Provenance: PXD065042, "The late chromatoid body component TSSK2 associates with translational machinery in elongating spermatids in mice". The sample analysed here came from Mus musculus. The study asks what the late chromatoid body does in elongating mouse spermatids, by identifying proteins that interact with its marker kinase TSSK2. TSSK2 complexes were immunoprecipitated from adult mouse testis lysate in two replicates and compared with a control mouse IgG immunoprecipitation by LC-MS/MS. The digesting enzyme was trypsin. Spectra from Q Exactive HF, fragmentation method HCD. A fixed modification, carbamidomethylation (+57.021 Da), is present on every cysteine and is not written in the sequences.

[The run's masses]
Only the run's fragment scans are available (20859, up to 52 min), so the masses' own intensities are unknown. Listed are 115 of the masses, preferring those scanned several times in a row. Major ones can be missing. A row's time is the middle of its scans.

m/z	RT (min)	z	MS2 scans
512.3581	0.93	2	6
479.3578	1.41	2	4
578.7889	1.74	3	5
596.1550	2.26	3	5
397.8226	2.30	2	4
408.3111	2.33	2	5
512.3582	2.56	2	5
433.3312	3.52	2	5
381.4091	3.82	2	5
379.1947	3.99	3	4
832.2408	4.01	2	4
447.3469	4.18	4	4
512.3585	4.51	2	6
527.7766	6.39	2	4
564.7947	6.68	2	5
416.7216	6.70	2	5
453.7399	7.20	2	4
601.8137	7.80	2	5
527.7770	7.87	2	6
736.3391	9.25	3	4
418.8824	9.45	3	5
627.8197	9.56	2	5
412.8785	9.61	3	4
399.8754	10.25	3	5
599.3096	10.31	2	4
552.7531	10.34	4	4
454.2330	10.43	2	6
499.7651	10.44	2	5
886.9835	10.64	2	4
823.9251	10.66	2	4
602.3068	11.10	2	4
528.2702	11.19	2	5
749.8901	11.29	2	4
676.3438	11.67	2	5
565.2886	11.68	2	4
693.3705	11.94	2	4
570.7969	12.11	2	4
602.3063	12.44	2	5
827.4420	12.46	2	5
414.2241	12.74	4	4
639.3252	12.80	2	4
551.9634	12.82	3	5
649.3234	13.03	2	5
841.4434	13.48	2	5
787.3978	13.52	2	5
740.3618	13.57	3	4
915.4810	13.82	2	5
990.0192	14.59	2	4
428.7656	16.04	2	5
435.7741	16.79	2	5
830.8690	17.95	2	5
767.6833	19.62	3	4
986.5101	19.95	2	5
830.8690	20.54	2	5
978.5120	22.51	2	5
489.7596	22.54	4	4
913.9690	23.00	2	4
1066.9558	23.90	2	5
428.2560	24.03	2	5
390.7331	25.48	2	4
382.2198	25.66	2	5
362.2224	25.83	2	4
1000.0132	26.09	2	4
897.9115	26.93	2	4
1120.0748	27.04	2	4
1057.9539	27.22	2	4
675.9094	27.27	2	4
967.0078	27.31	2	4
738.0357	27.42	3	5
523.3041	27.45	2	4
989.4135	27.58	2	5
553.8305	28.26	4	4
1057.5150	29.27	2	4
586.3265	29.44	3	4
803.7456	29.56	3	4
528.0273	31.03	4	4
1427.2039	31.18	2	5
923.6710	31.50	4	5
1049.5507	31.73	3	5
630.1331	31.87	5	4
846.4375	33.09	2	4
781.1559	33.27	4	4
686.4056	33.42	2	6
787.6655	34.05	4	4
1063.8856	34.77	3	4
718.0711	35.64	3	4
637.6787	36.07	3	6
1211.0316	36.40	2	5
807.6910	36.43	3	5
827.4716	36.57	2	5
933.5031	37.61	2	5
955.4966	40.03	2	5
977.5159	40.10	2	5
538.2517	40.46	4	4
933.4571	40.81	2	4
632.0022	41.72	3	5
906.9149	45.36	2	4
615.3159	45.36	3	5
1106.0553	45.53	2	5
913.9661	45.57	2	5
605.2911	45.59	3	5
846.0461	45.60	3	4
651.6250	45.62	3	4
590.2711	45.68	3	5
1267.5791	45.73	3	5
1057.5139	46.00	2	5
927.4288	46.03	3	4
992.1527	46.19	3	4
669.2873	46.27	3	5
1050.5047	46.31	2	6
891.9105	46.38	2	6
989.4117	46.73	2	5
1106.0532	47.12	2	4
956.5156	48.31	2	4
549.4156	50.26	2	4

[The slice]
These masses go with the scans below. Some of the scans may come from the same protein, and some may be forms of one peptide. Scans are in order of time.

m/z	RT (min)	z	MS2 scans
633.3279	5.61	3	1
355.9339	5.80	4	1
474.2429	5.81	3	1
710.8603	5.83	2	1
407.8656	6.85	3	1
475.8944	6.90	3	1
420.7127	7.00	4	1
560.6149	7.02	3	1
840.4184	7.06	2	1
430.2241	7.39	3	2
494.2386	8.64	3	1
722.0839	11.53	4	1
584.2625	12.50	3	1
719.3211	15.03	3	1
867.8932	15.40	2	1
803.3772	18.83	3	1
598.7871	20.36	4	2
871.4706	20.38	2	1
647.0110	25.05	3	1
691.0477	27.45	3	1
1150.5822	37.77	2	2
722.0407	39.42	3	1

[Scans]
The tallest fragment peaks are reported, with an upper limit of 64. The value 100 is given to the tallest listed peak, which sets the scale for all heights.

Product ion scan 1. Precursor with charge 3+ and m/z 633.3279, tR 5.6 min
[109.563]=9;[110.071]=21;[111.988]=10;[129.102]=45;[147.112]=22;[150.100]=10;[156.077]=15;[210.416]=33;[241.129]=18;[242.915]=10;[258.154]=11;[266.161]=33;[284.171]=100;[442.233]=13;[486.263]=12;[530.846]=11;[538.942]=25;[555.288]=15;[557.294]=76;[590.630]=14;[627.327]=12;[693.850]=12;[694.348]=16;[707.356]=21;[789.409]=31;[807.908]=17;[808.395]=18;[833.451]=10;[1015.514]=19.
Top hit: LDTRPGSRPEHRPDHK - 0.90
Source protein: Testis-specific serine/threonine-protein kinase 2 (Tssk2, O54863)
Fragment assignments:
- imm. H, 110.071
- y1-H2O, 129.102
- y1, 147.112
- y2-H2O, 266.161
- y2, 284.171
- b8^2+, 442.233
- b4, 486.263
- b10^2+, 555.288
- y14^3+, 557.294
- p-H2O^3+, 627.327
- y6, 789.409
- b14^2+, 807.908
- y8, 1015.514

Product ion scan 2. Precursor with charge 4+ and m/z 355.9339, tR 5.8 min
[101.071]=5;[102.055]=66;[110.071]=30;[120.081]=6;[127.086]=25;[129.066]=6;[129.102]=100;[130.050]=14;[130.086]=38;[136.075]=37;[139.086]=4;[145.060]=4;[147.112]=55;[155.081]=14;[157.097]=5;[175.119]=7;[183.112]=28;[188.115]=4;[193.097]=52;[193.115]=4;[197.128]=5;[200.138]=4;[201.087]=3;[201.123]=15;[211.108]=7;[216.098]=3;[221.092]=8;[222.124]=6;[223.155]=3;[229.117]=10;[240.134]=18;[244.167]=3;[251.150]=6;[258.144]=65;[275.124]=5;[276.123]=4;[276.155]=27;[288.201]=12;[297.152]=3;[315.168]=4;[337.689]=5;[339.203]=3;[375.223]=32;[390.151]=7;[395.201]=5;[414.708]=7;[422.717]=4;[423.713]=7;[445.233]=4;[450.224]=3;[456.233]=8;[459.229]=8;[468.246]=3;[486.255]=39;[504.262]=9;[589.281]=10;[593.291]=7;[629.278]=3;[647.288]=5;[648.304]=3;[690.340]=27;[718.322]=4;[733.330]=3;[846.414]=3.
Top hit: AKDHHISGAEVEK - 0.99
Source protein: Testis-specific serine/threonine-protein kinase 2 (Tssk2, O54863)
Fragment assignments:
- int. GA-CO, 101.071
- imm. E, 102.055
- imm. H, 110.071
- int. GA, 129.066
- y1-H2O, 129.102
- y1-NH3, 130.086
- int. SG, 145.060
- y1, 147.112
- b2-NH3, 183.112
- y3^2+, 188.115
- b2, 200.138
- int. AE, 201.087
- int. IS, 201.123
- int. EV-H2O, 211.108
- int. SGA, 216.098
- int. HI-CO, 223.155
- int. EV, 229.117
- int. HI, 251.150
- y2-H2O, 258.144
- int. HH, 275.124
- y2, 276.155
- b3-H2O, 297.152
- b3, 315.168
- y3, 375.223
- int. DHH, 390.151
- b7^2+, 395.201
- b8-H2O^2+, 414.708
- b8^2+, 423.713
- b9-H2O^2+, 450.224
- b9^2+, 459.229
- y4-H2O, 486.255
- y4, 504.262
- b5, 589.281
- b8, 846.414

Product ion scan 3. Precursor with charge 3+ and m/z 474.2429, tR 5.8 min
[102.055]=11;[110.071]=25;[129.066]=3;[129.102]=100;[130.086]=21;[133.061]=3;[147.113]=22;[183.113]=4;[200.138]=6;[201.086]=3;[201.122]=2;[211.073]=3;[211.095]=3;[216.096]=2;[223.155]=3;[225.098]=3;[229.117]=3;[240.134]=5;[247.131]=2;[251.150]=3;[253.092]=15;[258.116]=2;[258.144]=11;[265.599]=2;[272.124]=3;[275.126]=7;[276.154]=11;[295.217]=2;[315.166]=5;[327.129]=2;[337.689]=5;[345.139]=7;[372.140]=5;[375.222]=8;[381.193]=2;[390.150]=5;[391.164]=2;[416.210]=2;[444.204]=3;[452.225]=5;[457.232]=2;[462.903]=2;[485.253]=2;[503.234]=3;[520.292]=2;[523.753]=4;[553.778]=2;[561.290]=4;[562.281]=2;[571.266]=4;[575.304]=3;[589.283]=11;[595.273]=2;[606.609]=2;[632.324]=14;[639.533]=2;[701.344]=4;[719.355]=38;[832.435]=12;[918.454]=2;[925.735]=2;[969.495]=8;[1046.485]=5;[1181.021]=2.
The same neutral mass as scan 2, at another charge and at about the same time. Shared peaks include scan 2's b2, b3, b5, y1, y2 and y3.
Top hit: AKDHHISGAEVEK - 0.99
Source protein: Testis-specific serine/threonine-protein kinase 2 (Tssk2, O54863)
Fragment assignments:
- imm. E, 102.055
- imm. H, 110.071
- int. GA, 129.066
- y1-H2O, 129.102
- y1-NH3, 130.086
- y1, 147.113
- b2-NH3, 183.113
- b2, 200.138
- int. AE, 201.086
- int. IS, 201.122
- int. SGA, 216.096
- int. HI-CO, 223.155
- int. DH-CO, 225.098
- int. EV, 229.117
- int. HH-CO, 247.131
- int. HI, 251.150
- int. DH, 253.092
- y2-H2O, 258.144
- int. HH, 275.126
- y2, 276.154
- b3, 315.166
- int. SGAE, 345.139
- y3, 375.222
- int. DHH, 390.150
- b4, 452.225
- y9^2+, 485.253
- int. DHHI, 503.234
- b10^2+, 523.753
- y10^2+, 553.778
- a5, 561.290
- b5-H2O, 571.266
- y5, 575.304
- b5, 589.283
- y6, 632.324
- y7-H2O, 701.344
- y7, 719.355
- y8, 832.435
- y9, 969.495
- b10, 1046.485

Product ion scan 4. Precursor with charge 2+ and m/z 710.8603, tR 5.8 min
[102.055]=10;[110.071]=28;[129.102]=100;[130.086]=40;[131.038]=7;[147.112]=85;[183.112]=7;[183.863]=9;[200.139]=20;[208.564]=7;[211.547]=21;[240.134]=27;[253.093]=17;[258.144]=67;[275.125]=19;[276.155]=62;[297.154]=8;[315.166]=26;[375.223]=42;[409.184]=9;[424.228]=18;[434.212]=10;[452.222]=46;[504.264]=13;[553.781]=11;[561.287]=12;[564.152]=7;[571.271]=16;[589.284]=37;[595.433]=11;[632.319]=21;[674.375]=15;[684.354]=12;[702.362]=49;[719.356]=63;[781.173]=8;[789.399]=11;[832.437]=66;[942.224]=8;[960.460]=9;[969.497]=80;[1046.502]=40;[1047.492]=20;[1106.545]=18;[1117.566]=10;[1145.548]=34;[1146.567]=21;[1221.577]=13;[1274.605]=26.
Same neutral mass as scan 2, in a different charge state and at about the same time. The peaks in common include that scan's b2, b3, b5, y1, y2, y3 and y4.
Top hit: AKDHHISGAEVEK - 0.99
Source protein: Testis-specific serine/threonine-protein kinase 2 (Tssk2, O54863)
Fragment assignments:
- imm. E, 102.055
- imm. H, 110.071
- y1-H2O, 129.102
- y1-NH3, 130.086
- y1, 147.112
- b2-NH3, 183.112
- b2, 200.139
- int. DH, 253.093
- y2-H2O, 258.144
- int. HH, 275.125
- y2, 276.155
- b3-H2O, 297.154
- b3, 315.166
- y3, 375.223
- a4, 424.228
- b4-H2O, 434.212
- b4, 452.222
- y4, 504.264
- y10^2+, 553.781
- a5, 561.287
- b5-H2O, 571.271
- b5, 589.284
- y6, 632.319
- a6, 674.375
- b6-H2O, 684.354
- b6, 702.362
- y7, 719.356
- b7, 789.399
- y8, 832.437
- y9, 969.497
- b10, 1046.502
- y10, 1106.545
- y11, 1221.577
- b12, 1274.605

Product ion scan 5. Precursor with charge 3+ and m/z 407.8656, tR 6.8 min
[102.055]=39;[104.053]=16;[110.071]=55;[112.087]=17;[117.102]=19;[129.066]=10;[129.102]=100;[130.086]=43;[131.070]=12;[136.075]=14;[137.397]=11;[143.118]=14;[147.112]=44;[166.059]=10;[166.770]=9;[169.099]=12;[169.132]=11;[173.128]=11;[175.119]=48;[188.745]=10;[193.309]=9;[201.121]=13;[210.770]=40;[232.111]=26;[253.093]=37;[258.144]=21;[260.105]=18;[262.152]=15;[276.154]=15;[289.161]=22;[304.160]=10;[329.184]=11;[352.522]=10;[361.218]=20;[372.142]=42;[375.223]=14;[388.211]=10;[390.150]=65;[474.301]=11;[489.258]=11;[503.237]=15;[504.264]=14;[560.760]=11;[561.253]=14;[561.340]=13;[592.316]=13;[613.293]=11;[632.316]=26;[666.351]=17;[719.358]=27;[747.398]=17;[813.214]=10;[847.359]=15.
Relative to scan 4, this peptide measures about 199.13 Da lighter. The peaks in common include scan 4's y1, y2, y3, y4, y6 and y7. Moved by the same mass: scan 4's b4 to 253.093 (b2 here), b5 to 390.150 (b3 here), b6 to 503.237 (b4 here), b10 to 847.359 (b8 here).
Top hit: DHHISGAEVEK - 0.99
Source protein: Testis-specific serine/threonine-protein kinase 2 (Tssk2, O54863)
Fragment assignments:
- imm. E, 102.055
- imm. H, 110.071
- y1-H2O, 129.102
- y1-NH3, 130.086
- y1, 147.112
- b2, 253.093
- y2-H2O, 258.144
- y2, 276.154
- b3-H2O, 372.142
- y3, 375.223
- int. HHI, 388.211
- b3, 390.150
- b4, 503.237
- y4, 504.264
- y6, 632.316
- y7, 719.358
- b8, 847.359

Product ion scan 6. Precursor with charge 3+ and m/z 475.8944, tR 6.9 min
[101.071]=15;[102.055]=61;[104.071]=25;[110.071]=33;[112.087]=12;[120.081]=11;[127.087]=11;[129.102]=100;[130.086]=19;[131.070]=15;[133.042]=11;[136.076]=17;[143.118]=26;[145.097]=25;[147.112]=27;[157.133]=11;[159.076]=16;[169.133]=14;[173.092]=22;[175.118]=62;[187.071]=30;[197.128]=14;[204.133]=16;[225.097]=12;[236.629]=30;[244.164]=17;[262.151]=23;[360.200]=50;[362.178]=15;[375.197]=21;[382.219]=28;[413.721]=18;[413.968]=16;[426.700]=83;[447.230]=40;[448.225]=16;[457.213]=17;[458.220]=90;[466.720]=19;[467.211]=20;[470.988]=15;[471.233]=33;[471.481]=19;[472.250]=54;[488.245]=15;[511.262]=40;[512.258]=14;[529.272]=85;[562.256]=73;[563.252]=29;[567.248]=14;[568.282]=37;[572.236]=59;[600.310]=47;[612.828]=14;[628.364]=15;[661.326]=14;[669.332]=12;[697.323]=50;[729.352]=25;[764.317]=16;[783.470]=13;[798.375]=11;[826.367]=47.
Top hit: RGPAEGEEAGPAER - 0.99
Source protein: Protein phosphatase 1 regulatory subunit 12C (Ppp1r12c, Q3UMT1)
Fragment assignments:
- imm. E, 102.055
- imm. R-NH3, 112.087
- y1, 175.118
- y4^2+, 236.629
- y3, 375.197
- b4, 382.219
- y4, 472.250
- b5, 511.262
- y5, 529.272
- b6, 568.282
- y6, 600.310
- a7, 669.332
- b7, 697.323
- y7, 729.352
- a8, 798.375
- b8, 826.367

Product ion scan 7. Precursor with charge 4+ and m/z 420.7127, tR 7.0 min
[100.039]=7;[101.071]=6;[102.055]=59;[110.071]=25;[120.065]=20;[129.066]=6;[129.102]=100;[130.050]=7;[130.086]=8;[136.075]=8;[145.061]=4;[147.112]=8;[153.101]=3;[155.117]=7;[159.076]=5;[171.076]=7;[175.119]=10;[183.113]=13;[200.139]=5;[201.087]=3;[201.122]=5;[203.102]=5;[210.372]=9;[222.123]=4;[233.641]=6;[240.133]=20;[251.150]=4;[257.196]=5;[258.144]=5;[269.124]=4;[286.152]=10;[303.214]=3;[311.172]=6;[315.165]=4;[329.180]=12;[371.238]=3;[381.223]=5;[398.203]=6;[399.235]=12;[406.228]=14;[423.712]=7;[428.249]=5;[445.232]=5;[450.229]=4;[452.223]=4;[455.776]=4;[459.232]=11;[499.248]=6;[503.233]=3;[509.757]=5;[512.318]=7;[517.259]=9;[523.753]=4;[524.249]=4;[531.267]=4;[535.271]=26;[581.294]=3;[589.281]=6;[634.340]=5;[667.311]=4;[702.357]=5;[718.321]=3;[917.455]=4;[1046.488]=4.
Against scan 3, this peptide measures about 259.11 Da heavier. The peaks in common include that scan's b2, b3, b4, b5, b10 and b10^2+. Moved by the same mass: scan 3's y1 to 406.228 (y4 here), y2 to 535.271 (y5 here), y3 to 634.340 (y6 here).
Top hit: AKDHHISGAEVEKAST - 0.99
Source protein: Testis-specific serine/threonine-protein kinase 2 (Tssk2, O54863)
Fragment assignments:
- y1-H2O, 102.055
- imm. H, 110.071
- y1, 120.065
- b2-NH3, 183.113
- b2, 200.139
- int. ISG-H2O, 240.133
- int. ISG, 258.144
- int. EKA-H2O, 311.172
- b3, 315.165
- int. EKA, 329.180
- y4, 406.228
- b8^2+, 423.712
- int. VEKA, 428.249
- b9-H2O^2+, 450.229
- b4, 452.223
- b9^2+, 459.232
- int. DHHI, 503.233
- y5-H2O, 517.259
- b10^2+, 523.753
- y5, 535.271
- b5, 589.281
- y6, 634.340
- b9, 917.455
- b10, 1046.488

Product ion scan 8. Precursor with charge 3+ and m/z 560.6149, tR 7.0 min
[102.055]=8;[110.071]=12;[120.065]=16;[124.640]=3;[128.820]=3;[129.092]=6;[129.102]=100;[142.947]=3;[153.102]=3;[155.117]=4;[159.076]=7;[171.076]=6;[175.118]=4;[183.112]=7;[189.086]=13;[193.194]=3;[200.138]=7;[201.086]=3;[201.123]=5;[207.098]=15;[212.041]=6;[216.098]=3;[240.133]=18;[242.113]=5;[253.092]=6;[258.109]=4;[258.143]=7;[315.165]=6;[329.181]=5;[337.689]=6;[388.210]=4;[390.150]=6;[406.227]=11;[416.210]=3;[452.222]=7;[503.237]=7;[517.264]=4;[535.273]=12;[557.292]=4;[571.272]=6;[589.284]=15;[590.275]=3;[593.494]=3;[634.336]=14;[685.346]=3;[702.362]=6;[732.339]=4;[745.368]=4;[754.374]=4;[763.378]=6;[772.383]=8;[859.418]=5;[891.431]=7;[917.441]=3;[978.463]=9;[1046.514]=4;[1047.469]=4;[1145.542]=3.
The same neutral mass as scan 7, at another charge and at about the same time. The peaks in common include scan 7's b3, b4, b5, b9, y1, y4, y5 and y6.
Top hit: AKDHHISGAEVEKAST - 0.99
Source protein: Testis-specific serine/threonine-protein kinase 2 (Tssk2, O54863)
Fragment assignments:
- y1-H2O, 102.055
- imm. H, 110.071
- y1, 120.065
- int. AS, 159.076
- b2-NH3, 183.112
- y2-H2O, 189.086
- b2, 200.138
- int. AE, 201.086
- int. IS, 201.123
- y2, 207.098
- int. SGA, 216.098
- int. EK-H2O, 240.133
- int. DH, 253.092
- int. GAE, 258.109
- int. EK, 258.143
- b3, 315.165
- int. EKA, 329.181
- y4-H2O, 388.210
- int. DHH, 390.150
- y4, 406.227
- int. EKAS, 416.210
- b4, 452.222
- int. DHHI, 503.237
- y5-H2O, 517.264
- y5, 535.273
- b5-H2O, 571.272
- b5, 589.284
- y6, 634.336
- b6-NH3, 685.346
- b6, 702.362
- y14-NH3^2+, 732.339
- y7-H2O, 745.368
- y7, 763.378
- b7-NH3, 772.383
- y9, 891.431
- b9, 917.441
- y10, 978.463
- b10, 1046.514
- b11, 1145.542

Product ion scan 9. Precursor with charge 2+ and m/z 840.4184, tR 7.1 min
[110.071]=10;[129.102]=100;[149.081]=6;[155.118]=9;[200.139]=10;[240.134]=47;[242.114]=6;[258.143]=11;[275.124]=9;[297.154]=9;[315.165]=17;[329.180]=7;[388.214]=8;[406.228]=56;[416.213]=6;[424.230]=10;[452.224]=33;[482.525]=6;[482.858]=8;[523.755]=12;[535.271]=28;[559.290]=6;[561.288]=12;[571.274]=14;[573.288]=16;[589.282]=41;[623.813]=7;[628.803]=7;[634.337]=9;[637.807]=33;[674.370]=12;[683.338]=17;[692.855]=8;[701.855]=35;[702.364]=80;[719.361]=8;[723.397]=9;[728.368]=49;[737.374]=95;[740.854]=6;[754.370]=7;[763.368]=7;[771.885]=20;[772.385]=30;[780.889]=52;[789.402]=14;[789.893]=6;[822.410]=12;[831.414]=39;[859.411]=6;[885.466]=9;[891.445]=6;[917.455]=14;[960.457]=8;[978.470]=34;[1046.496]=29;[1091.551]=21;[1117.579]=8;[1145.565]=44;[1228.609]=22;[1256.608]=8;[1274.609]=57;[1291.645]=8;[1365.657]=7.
The same neutral mass as scan 7, at another charge and at about the same time. The peaks in common include scan 7's b4, b5, b9, b10, b10^2+, y4, y5 and y6.
Top hit: AKDHHISGAEVEKAST - 0.99
Source protein: Testis-specific serine/threonine-protein kinase 2 (Tssk2, O54863)
Fragment assignments:
- imm. H, 110.071
- b2, 200.139
- int. EK-H2O, 240.134
- int. EK, 258.143
- int. HH, 275.124
- b3-H2O, 297.154
- b3, 315.165
- int. EKA, 329.180
- y4-H2O, 388.214
- y4, 406.228
- int. EKAS, 416.213
- a4, 424.230
- b4, 452.224
- b10^2+, 523.755
- y5, 535.271
- a5, 561.288
- b5-H2O, 571.274
- b11^2+, 573.288
- b5, 589.282
- b12-H2O^2+, 628.803
- y6, 634.337
- b12^2+, 637.807
- a6, 674.370
- y13^2+, 683.338
- b13-H2O^2+, 692.855
- b13^2+, 701.855
- b6, 702.364
- b14-H2O^2+, 728.368
- b14^2+, 737.374
- y14^2+, 740.854
- b15-H2O^2+, 771.885
- b15-H2O^2+ isotope, 772.385
- b15^2+, 780.889
- b7, 789.402
- p-H2O^2+, 831.414
- y9, 891.445
- b9, 917.455
- y10-H2O, 960.457
- y10, 978.470
- b10, 1046.496
- y11, 1091.551
- b11, 1145.565
- y12, 1228.609
- b12-H2O, 1256.608
- b12, 1274.609

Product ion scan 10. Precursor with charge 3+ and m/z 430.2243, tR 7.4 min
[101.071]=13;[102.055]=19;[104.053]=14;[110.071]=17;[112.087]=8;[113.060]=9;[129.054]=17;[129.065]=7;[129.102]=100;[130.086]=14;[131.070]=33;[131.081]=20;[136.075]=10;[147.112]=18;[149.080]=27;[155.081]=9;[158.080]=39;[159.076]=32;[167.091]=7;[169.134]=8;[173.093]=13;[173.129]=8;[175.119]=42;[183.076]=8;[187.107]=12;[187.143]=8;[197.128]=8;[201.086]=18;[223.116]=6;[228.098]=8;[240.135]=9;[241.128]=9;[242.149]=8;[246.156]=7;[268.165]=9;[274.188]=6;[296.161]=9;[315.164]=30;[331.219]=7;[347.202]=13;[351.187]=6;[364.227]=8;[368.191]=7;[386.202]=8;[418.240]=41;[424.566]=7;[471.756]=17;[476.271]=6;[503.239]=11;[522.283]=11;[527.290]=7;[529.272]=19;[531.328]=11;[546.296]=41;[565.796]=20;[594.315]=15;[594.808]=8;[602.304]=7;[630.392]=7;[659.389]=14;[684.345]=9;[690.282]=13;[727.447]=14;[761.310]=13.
Top hit: TGSTGALGPSERR - 0.99
Source protein: Protein phosphatase 1 regulatory subunit 12C (Ppp1r12c, Q3UMT1)
Fragment assignments:
- imm. E, 102.055
- imm. R-NH3, 112.087
- a2, 131.081
- b2, 159.076
- y1, 175.119
- b3-H2O, 228.098
- y2, 331.219
- y6^2+, 351.187
- y9^2+, 471.756
- y10^2+, 522.283
- y11^2+, 565.796
- y12^2+, 594.315
- y6-NH3, 684.345

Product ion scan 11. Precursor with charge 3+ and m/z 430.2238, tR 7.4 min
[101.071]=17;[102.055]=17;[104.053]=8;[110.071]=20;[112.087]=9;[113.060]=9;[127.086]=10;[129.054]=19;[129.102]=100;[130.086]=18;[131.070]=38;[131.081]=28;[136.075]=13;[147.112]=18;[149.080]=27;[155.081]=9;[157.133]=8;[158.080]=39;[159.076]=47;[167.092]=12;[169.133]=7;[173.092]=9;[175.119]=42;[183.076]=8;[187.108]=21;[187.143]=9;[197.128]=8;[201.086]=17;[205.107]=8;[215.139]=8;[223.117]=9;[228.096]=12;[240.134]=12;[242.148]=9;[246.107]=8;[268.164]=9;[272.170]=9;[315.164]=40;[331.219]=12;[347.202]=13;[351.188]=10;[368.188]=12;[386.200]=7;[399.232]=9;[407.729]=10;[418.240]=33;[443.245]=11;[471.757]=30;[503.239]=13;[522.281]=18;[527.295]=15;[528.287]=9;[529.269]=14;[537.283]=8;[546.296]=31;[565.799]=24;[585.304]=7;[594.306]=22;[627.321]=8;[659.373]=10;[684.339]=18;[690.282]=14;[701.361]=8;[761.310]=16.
The same precursor as scan 10 and at about the same time. The peaks in common include scan 10's b2, y1, y2, y6^2+, y9^2+, y10^2+, y11^2+ and y12^2+.
Top hit: TGSTGALGPSERR - 0.99
Source protein: Protein phosphatase 1 regulatory subunit 12C (Ppp1r12c, Q3UMT1)
Fragment assignments:
- imm. E, 102.055
- imm. R-NH3, 112.087
- a2, 131.081
- b2, 159.076
- y1, 175.119
- b3-H2O, 228.096
- int. GAL, 242.148
- b3, 246.107
- int. LGP, 268.164
- y2, 331.219
- y6^2+, 351.188
- y7^2+, 407.729
- y8^2+, 443.245
- y9^2+, 471.757
- y10^2+, 522.281
- y11^2+, 565.799
- y12-H2O^2+, 585.304
- y12^2+, 594.306
- y6-NH3, 684.339
- y6, 701.361

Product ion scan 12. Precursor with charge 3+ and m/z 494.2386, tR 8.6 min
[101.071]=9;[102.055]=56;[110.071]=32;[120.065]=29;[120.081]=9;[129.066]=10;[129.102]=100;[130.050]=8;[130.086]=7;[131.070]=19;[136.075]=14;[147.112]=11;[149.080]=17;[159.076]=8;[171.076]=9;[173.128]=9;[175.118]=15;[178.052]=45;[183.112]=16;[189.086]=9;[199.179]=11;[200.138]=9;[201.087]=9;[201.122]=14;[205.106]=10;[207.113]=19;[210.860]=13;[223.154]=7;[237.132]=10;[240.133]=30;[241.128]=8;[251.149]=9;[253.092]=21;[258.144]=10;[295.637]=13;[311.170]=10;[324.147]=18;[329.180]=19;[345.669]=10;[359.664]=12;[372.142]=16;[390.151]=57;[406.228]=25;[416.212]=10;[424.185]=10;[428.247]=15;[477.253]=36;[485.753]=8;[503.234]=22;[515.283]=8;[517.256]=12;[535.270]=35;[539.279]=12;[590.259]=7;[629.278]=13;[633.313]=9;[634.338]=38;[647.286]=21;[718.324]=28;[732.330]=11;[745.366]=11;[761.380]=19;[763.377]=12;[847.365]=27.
Relative to scan 7, this peptide measures about 199.13 Da lighter. The peaks in common include that scan's y1, y4, y5 and y6. Moved by the same mass, divided by the ion's charge: scan 7's b4 to 253.092 (b2 here), b5 to 390.151 (b3 here), b8^2+ to 324.147 (b6^2+ here), b9 to 718.324 (b7 here), b9^2+ to 359.664 (b7^2+ here).
Top hit: DHHISGAEVEKAST - 0.99
Source protein: Testis-specific serine/threonine-protein kinase 2 (Tssk2, O54863)
Fragment assignments:
- int. GA-CO, 101.071
- y1-H2O, 102.055
- imm. H, 110.071
- y1, 120.065
- int. GA, 129.066
- int. AS, 159.076
- int. IS-CO, 173.128
- int. IS-H2O, 183.112
- y2-H2O, 189.086
- int. KA, 200.138
- int. AE, 201.087
- int. IS, 201.122
- int. HI-CO, 223.154
- int. EK-H2O, 240.133
- int. HI, 251.149
- b2, 253.092
- int. EK, 258.144
- b5^2+, 295.637
- int. EKA-H2O, 311.170
- b6^2+, 324.147
- int. EKA, 329.180
- b7^2+, 359.664
- b3-H2O, 372.142
- b3, 390.151
- y4, 406.228
- int. EKAS, 416.212
- b8^2+, 424.185
- int. VEKA, 428.247
- b4, 503.234
- y5-H2O, 517.256
- y5, 535.270
- b6-H2O, 629.278
- y6, 634.338
- b6, 647.286
- b7, 718.324
- y7-H2O, 745.366
- y7, 763.377
- b8, 847.365

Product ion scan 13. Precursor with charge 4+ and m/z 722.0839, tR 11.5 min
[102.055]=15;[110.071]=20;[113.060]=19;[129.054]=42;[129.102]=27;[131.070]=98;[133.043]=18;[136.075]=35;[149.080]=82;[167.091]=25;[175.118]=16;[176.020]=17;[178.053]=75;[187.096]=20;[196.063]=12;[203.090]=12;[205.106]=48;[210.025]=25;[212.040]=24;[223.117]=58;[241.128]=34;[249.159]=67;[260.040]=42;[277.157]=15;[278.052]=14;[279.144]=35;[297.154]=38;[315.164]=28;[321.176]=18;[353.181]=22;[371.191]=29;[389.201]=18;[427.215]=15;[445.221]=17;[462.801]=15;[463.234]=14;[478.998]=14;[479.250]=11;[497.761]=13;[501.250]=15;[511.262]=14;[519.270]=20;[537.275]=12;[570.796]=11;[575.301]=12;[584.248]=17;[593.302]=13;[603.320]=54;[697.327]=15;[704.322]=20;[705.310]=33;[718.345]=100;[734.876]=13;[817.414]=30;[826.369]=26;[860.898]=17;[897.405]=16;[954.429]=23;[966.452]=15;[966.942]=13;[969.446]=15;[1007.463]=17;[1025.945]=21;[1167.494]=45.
Against scan 6, the neutral mass is about 1459.65 Da heavier. Shared peaks include scan 6's b5, b7, b8 and y1. Shifted by that mass, divided by the ion's charge: scan 6's y4^2+ to 966.452 (y18^2+ here).
Top hit: RGPAEGEEAGPAERSPECSTVDGGSQVR - 0.90
Source protein: Protein phosphatase 1 regulatory subunit 12C (Ppp1r12c, Q3UMT1)
Fragment assignments:
- imm. E, 102.055
- imm. C(cam), 133.043
- y1, 175.118
- int. AGPA, 297.154
- int. SQV, 315.164
- b5, 511.262
- y6, 603.320
- b7, 697.327
- y7, 718.345
- y8, 817.414
- b8, 826.369
- b17^2+, 860.898
- b9, 897.405
- b10, 954.429
- y18^2+, 966.452
- b20-H2O^2+, 1025.945

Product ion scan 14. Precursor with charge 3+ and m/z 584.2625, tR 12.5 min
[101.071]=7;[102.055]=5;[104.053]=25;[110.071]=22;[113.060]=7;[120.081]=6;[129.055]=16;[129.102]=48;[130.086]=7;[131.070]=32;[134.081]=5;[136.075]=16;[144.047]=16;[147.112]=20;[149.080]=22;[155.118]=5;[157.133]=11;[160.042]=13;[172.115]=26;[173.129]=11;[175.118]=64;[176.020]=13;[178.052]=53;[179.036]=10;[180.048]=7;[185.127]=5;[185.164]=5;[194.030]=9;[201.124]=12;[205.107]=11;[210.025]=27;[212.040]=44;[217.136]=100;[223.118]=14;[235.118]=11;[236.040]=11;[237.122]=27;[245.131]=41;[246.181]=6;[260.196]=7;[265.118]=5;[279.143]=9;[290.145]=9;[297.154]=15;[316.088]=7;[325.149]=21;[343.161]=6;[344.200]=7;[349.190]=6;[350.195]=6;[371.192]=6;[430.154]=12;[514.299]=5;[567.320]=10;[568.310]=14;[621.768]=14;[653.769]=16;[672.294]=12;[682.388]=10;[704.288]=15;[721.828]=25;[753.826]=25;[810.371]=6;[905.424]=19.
Top hit: MLVTPENEDRM(+15.99)EDR - 0.90
Source protein: Testis-specific serine/threonine-protein kinase 2 (Tssk2, O54863)
Fragment assignments:
- imm. E, 102.055
- imm. M, 104.053
- y1, 175.118
- a2, 217.136
- b2, 245.131
- y2, 290.145
- b3, 344.200
- y10-CH4SO^2+, 621.768
- y10^2+, 653.769
- y11-CH4SO^2+, 672.294
- y11^2+, 704.288
- y12-CH4SO^2+, 721.828
- y12^2+, 753.826
- y13^2+, 810.371

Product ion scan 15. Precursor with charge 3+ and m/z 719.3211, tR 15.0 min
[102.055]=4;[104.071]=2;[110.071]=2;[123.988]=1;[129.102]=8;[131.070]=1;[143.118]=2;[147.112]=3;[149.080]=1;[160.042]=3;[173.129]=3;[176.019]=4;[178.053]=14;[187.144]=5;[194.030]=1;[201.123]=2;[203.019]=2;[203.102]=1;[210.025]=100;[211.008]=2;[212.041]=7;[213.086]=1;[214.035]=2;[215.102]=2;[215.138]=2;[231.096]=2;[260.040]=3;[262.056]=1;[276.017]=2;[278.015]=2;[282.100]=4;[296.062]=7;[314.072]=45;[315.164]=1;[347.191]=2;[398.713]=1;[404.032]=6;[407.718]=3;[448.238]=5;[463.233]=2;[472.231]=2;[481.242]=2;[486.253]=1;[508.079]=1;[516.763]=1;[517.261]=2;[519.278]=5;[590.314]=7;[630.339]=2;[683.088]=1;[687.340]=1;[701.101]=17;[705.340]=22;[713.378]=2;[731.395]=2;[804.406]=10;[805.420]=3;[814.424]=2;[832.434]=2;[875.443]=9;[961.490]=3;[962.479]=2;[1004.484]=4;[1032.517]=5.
Top hit: QYEEDETIDEGEKKGEEK - 0.45
Source protein: Cancer/testis antigen 47 (Ct47, A2A3U9), if the peptide is right
Fragment assignments:
- imm. E, 102.055
- y1-H2O, 129.102
- y1, 147.112
- y3^2+, 203.102
- y9^2+, 517.261
- y5, 590.314

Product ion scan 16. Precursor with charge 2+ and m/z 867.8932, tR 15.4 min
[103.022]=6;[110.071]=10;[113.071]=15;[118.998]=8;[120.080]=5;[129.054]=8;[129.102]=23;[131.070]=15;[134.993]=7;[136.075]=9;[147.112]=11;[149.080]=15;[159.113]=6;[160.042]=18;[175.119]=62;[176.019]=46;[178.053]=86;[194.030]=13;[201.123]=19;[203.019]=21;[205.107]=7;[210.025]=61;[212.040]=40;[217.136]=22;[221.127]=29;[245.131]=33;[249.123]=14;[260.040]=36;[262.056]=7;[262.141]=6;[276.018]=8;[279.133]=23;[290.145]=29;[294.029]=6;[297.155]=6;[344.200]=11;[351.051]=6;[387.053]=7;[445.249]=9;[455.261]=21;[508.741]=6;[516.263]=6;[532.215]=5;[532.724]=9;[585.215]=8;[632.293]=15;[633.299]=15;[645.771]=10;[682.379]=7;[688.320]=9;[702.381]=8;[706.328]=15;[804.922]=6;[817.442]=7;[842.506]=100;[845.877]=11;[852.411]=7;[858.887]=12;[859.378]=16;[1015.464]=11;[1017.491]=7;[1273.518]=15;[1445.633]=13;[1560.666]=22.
Compared with scan 14, this peptide measures about 15.99 Da lighter. Shared peaks include that scan's b2, b3, y1 and y2. Moved by the same mass, divided by the ion's charge: scan 14's y10^2+ to 645.771.
Top hit: MLVTPENEDRMEDR - 0.99
Source protein: Testis-specific serine/threonine-protein kinase 2 (Tssk2, O54863)
Fragment assignments:
- y1, 175.119
- a2, 217.136
- b2, 245.131
- y2, 290.145
- b3, 344.200
- b4, 445.249
- y4-H2O, 532.215
- y8^2+, 532.724
- int. PENED, 585.215
- y10^2+, 645.771
- y5-H2O, 688.320
- y5, 706.328
- p-H2O^2+, 858.887
- p-NH3^2+, 859.378
- y10-NH3, 1273.518
- b12, 1445.633
- b13, 1560.666

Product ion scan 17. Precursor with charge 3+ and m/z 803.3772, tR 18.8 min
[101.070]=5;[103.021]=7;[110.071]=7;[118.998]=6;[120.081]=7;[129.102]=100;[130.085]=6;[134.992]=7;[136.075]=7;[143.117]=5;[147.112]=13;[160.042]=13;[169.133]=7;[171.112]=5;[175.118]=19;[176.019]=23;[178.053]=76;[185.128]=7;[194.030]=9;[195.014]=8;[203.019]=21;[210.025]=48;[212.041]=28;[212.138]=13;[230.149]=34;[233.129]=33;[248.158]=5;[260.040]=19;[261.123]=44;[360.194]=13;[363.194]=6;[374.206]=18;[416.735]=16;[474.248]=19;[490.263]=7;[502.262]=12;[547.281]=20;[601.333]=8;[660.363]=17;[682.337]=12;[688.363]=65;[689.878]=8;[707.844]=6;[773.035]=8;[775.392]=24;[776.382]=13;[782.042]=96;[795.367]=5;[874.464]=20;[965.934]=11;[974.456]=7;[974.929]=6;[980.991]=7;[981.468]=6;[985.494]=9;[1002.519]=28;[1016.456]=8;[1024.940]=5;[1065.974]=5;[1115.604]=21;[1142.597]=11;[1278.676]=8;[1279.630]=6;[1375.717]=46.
Top hit: M(+15.99)LVTPENEDRMEDRLAETSR - 0.90
Source protein: Testis-specific serine/threonine-protein kinase 2 (Tssk2, O54863)
Fragment assignments:
- y1, 175.118
- a2, 233.129
- b2, 261.123
- b3, 360.194
- y3, 363.194
- y7^2+, 416.735
- y8^2+, 474.248
- y11^2+, 682.337
- p-CH4SO^3+, 782.042
- y13-H2O^2+, 795.367
- y16-NH3^2+, 965.934
- y16^2+, 974.456
- y17-NH3^2+, 1016.456
- y18-NH3^2+, 1065.974
Another precursor seems to contribute: TKPYIQVDIGGGQTK, charge 2, m/z 802.94; its peaks: y1 147.112, b2 230.149, y2 248.158, b4 490.263, y6 547.281, y7 660.363, y8 775.392, y9 874.464, y10 1002.519, b10 1115.604, y13 1375.717

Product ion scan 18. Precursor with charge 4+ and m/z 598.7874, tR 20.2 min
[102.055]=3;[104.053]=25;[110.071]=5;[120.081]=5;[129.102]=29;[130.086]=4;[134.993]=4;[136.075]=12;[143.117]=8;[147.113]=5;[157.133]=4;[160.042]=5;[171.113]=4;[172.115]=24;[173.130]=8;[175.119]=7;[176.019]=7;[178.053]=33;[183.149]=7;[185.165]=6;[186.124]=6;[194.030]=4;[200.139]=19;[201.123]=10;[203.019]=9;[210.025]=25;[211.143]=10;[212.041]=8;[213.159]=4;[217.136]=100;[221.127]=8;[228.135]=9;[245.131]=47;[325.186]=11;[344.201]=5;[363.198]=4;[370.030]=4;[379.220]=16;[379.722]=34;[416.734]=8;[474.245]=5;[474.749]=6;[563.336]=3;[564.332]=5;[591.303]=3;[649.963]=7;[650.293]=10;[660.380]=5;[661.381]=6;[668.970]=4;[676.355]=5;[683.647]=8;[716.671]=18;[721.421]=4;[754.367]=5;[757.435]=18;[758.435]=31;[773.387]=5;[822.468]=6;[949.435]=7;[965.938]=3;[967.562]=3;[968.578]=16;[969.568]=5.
Compared with scan 17, the neutral mass is about 15.99 Da lighter. Shared peaks include that scan's y1, y3, y7^2+ and y8^2+. Moved by the same mass: that scan's b2 to 245.131, b3 to 344.201.
Top hit: MLVTPENEDRMEDRLAETSR - 0.90
Source protein: Testis-specific serine/threonine-protein kinase 2 (Tssk2, O54863)
Fragment assignments:
- imm. E, 102.055
- imm. M, 104.053
- y1, 175.119
- a2, 217.136
- b2, 245.131
- b3, 344.201
- y3, 363.198
- y7^2+, 416.734
- y8^2+, 474.245
- y8^2+ isotope, 474.749
- y16^3+, 649.963
- b11-NH3^2+, 650.293
- y6, 676.355
- y17^3+, 683.647
- y18^3+, 716.671
- y19^3+, 754.367
- y16-NH3^2+, 965.938

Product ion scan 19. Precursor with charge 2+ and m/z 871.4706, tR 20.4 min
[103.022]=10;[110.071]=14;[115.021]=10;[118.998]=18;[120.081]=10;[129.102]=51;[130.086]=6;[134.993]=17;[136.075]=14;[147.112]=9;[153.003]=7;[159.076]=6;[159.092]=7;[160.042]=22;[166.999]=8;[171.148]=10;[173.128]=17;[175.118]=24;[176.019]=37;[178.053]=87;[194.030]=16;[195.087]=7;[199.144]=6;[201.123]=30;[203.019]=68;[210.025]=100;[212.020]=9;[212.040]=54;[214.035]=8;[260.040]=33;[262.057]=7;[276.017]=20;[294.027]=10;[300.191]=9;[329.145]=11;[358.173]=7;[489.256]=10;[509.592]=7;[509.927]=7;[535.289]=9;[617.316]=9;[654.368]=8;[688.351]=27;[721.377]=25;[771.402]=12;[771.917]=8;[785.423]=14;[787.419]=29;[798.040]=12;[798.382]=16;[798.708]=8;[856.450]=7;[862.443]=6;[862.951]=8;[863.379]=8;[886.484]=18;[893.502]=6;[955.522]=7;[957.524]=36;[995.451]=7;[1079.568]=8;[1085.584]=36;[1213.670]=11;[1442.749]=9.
Top hit: SLVNDKQAVVAQWQR - 0.99
Source protein: Activating signal cointegrator 1 complex subunit 2 (Ascc2, Q91WR3)
Fragment assignments:
- imm. W, 159.092
- a2, 173.128
- y1, 175.118
- b2, 201.123
- b3, 300.191
- int. VND, 329.145
- int. NDK, 358.173
- y3, 489.256
- y4, 617.316
- y5, 688.351
- y6, 787.419
- b8, 856.450
- p-NH3^2+, 862.951
- y7, 886.484
- b9, 955.522
- y8, 957.524
- y9, 1085.584
- y10, 1213.670
- y12, 1442.749

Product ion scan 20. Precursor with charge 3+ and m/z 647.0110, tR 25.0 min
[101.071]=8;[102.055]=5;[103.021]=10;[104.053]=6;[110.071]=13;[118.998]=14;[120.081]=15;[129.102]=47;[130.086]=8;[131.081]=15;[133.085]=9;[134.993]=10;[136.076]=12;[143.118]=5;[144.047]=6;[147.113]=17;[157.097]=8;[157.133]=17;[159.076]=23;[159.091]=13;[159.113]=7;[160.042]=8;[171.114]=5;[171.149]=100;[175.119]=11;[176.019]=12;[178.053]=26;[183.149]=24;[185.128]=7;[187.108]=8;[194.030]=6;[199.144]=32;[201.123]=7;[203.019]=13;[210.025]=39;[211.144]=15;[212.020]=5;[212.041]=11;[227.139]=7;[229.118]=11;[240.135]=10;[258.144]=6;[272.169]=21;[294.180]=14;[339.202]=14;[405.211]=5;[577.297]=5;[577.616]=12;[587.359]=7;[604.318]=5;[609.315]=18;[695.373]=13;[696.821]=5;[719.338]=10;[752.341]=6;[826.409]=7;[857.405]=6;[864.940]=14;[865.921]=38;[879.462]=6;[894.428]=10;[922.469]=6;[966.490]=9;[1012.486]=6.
Top hit: IPPTVEVIEKEQNWEK - 0.60
Source protein: Spindle and centriole-associated protein 1 (Spice1, Q8C804), if the peptide is right
Fragment assignments:
- imm. Q, 101.071
- imm. E, 102.055
- y1-H2O, 129.102
- y1-NH3, 130.086
- y1, 147.113
- imm. W, 159.091
- a2, 183.149
- b2, 211.144
- y2-H2O, 258.144
- y15^3+, 609.315
- y14^2+, 864.940

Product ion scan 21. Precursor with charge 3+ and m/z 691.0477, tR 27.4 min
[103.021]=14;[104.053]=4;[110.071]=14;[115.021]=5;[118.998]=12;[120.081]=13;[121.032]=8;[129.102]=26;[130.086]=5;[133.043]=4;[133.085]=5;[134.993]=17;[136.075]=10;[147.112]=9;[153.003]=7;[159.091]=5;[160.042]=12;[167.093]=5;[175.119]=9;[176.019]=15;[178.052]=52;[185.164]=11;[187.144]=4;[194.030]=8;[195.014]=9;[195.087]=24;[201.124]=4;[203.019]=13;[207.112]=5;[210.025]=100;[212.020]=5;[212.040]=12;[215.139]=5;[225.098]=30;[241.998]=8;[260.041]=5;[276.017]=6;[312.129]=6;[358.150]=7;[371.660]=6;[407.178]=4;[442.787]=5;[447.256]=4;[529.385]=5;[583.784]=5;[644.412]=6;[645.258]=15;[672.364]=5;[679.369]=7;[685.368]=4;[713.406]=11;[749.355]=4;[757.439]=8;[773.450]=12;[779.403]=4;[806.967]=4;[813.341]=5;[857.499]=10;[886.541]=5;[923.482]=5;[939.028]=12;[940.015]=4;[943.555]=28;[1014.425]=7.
Top hit: GHYTVGKESIDLVLDRIR - 0.90
Source protein: Tubulin alpha-8 chain (Tuba8, Q9JJZ2)
Fragment assignments:
- imm. H, 110.071
- imm. Y, 136.075
- a2, 167.093
- y1, 175.119
- b2, 195.087
- b3, 358.150
- y7^2+, 442.787
- p-NH3^3+, 685.368
- y13^2+, 757.439
- y14^2+, 806.967
- y15^2+, 857.499
- y16^2+, 939.028
Another precursor seems to contribute: SHSFADPASNLGLEDIIRK, charge 3, m/z 690.69; its peaks: y1 147.112, b2 225.098, b3 312.129, y4 529.385, y5 644.412, b6 645.258, y6 773.450, y8 943.555, b10 1014.425

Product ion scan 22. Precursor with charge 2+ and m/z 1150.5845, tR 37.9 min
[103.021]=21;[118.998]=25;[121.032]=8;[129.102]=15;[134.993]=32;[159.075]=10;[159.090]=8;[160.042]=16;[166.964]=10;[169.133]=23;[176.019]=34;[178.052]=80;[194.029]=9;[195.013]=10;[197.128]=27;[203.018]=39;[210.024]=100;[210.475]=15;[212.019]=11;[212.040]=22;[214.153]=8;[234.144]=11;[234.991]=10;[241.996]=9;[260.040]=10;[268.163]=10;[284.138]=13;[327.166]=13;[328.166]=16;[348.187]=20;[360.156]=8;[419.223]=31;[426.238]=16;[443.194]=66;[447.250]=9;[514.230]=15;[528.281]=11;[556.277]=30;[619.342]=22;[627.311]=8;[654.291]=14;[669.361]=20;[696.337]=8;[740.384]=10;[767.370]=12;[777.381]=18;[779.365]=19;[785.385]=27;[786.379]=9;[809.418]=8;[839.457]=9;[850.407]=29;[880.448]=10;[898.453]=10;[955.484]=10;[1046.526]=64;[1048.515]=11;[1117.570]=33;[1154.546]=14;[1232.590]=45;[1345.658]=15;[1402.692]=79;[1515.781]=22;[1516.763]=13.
Top hit: SAAPVMDLLGLDAPVACSIANSK - 0.99
Source protein: Stromal membrane-associated protein 2 (Smap2, Q7TN29)
Fragment assignments:
- y1-H2O, 129.102
- b2, 159.075
- y2, 234.144
- int. APV, 268.163
- b4, 327.166
- int. PVM, 328.166
- y3, 348.187
- int. MDL, 360.156
- y4, 419.223
- b5, 426.238
- int. PVMD, 443.194
- int. PVMDL, 556.277
- y6, 619.342
- b7-H2O, 654.291
- int. PVMDLL, 669.361
- b8-H2O, 767.370
- y7, 779.365
- b8, 785.385
- y8, 850.407
- b9-H2O, 880.448
- b10, 955.484
- y10, 1046.526
- y11, 1117.570
- y12, 1232.590
- y13, 1345.658
- y14, 1402.692
- y15, 1515.781

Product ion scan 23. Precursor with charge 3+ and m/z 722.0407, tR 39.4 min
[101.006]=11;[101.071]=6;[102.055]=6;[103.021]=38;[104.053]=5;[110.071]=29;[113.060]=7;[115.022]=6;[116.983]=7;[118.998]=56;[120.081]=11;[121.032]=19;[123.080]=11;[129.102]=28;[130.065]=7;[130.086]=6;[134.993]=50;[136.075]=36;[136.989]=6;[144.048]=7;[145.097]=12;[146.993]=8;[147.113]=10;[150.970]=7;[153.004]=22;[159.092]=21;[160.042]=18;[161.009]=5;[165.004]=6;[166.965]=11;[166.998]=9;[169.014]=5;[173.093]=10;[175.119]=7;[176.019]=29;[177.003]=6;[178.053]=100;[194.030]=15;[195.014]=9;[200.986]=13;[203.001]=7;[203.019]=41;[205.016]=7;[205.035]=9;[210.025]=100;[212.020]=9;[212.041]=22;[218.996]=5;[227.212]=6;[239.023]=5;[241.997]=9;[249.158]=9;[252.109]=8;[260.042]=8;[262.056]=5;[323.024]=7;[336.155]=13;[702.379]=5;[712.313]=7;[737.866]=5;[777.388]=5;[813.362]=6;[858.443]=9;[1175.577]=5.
Top hit: TAYILQAVESAWEGVDRQK - 0.90
Source protein: Activating signal cointegrator 1 complex subunit 2 (Ascc2, Q91WR3)
Fragment assignments:
- imm. Q, 101.071
- imm. E, 102.055
- y1-H2O, 129.102
- y1-NH3, 130.086
- imm. Y, 136.075
- a2, 145.097
- y1, 147.113
- imm. W, 159.092
- b2, 173.093
- b3, 336.155
- y13^2+, 737.866
- y15^2+, 858.443
- y10, 1175.577

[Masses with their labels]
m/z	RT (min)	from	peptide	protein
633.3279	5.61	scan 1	LDTRPGSRPEHRPDHK	Tssk2
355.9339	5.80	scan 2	AKDHHISGAEVEK	Tssk2
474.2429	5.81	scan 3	AKDHHISGAEVEK	Tssk2
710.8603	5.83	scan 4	AKDHHISGAEVEK	Tssk2
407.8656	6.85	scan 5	DHHISGAEVEK	Tssk2
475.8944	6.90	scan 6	RGPAEGEEAGPAER	Ppp1r12c
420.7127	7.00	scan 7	AKDHHISGAEVEKAST	Tssk2
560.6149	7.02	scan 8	AKDHHISGAEVEKAST	Tssk2
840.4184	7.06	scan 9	AKDHHISGAEVEKAST	Tssk2
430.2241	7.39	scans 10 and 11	TGSTGALGPSERR	Ppp1r12c
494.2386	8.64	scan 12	DHHISGAEVEKAST	Tssk2
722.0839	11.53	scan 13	RGPAEGEEAGPAERSPECSTVDGGSQVR	Ppp1r12c
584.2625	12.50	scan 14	MLVTPENEDRM(+15.99)EDR	Tssk2
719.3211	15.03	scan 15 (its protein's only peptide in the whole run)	QYEEDETIDEGEKKGEEK (only a guess)	Ct47, if the peptide is right (rests on one peptide)
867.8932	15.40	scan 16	MLVTPENEDRMEDR	Tssk2
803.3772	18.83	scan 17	M(+15.99)LVTPENEDRMEDRLAETSR	Tssk2
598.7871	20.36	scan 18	MLVTPENEDRMEDRLAETSR	Tssk2
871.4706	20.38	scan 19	SLVNDKQAVVAQWQR	Ascc2
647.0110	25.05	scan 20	IPPTVEVIEKEQNWEK (uncertain)	Spice1, if the peptide is right
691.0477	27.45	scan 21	GHYTVGKESIDLVLDRIR	Tuba8
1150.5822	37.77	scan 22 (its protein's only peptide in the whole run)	SAAPVMDLLGLDAPVACSIANSK	Smap2 (rests on one peptide)
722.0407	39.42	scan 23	TAYILQAVESAWEGVDRQK	Ascc2

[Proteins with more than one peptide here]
- Scans 1, 2, 3, 4, 5, 7, 8, 9, 12, 14, 16, 17 and 18: 7 peptides of Testis-specific serine/threonine-protein kinase 2 (Tssk2, O54863). These scans cover residues 299-314 and 323-358 of its 358 residues.
- Scans 6, 10, 11 and 13: 3 peptides of Protein phosphatase 1 regulatory subunit 12C (Ppp1r12c, Q3UMT1). These scans cover residues 429-441 and 633-660 of its 782 residues.
- Scans 19 and 23: 2 peptides of Activating signal cointegrator 1 complex subunit 2 (Ascc2, Q91WR3). These scans cover residues 392-410 and 568-582 of its 749 residues.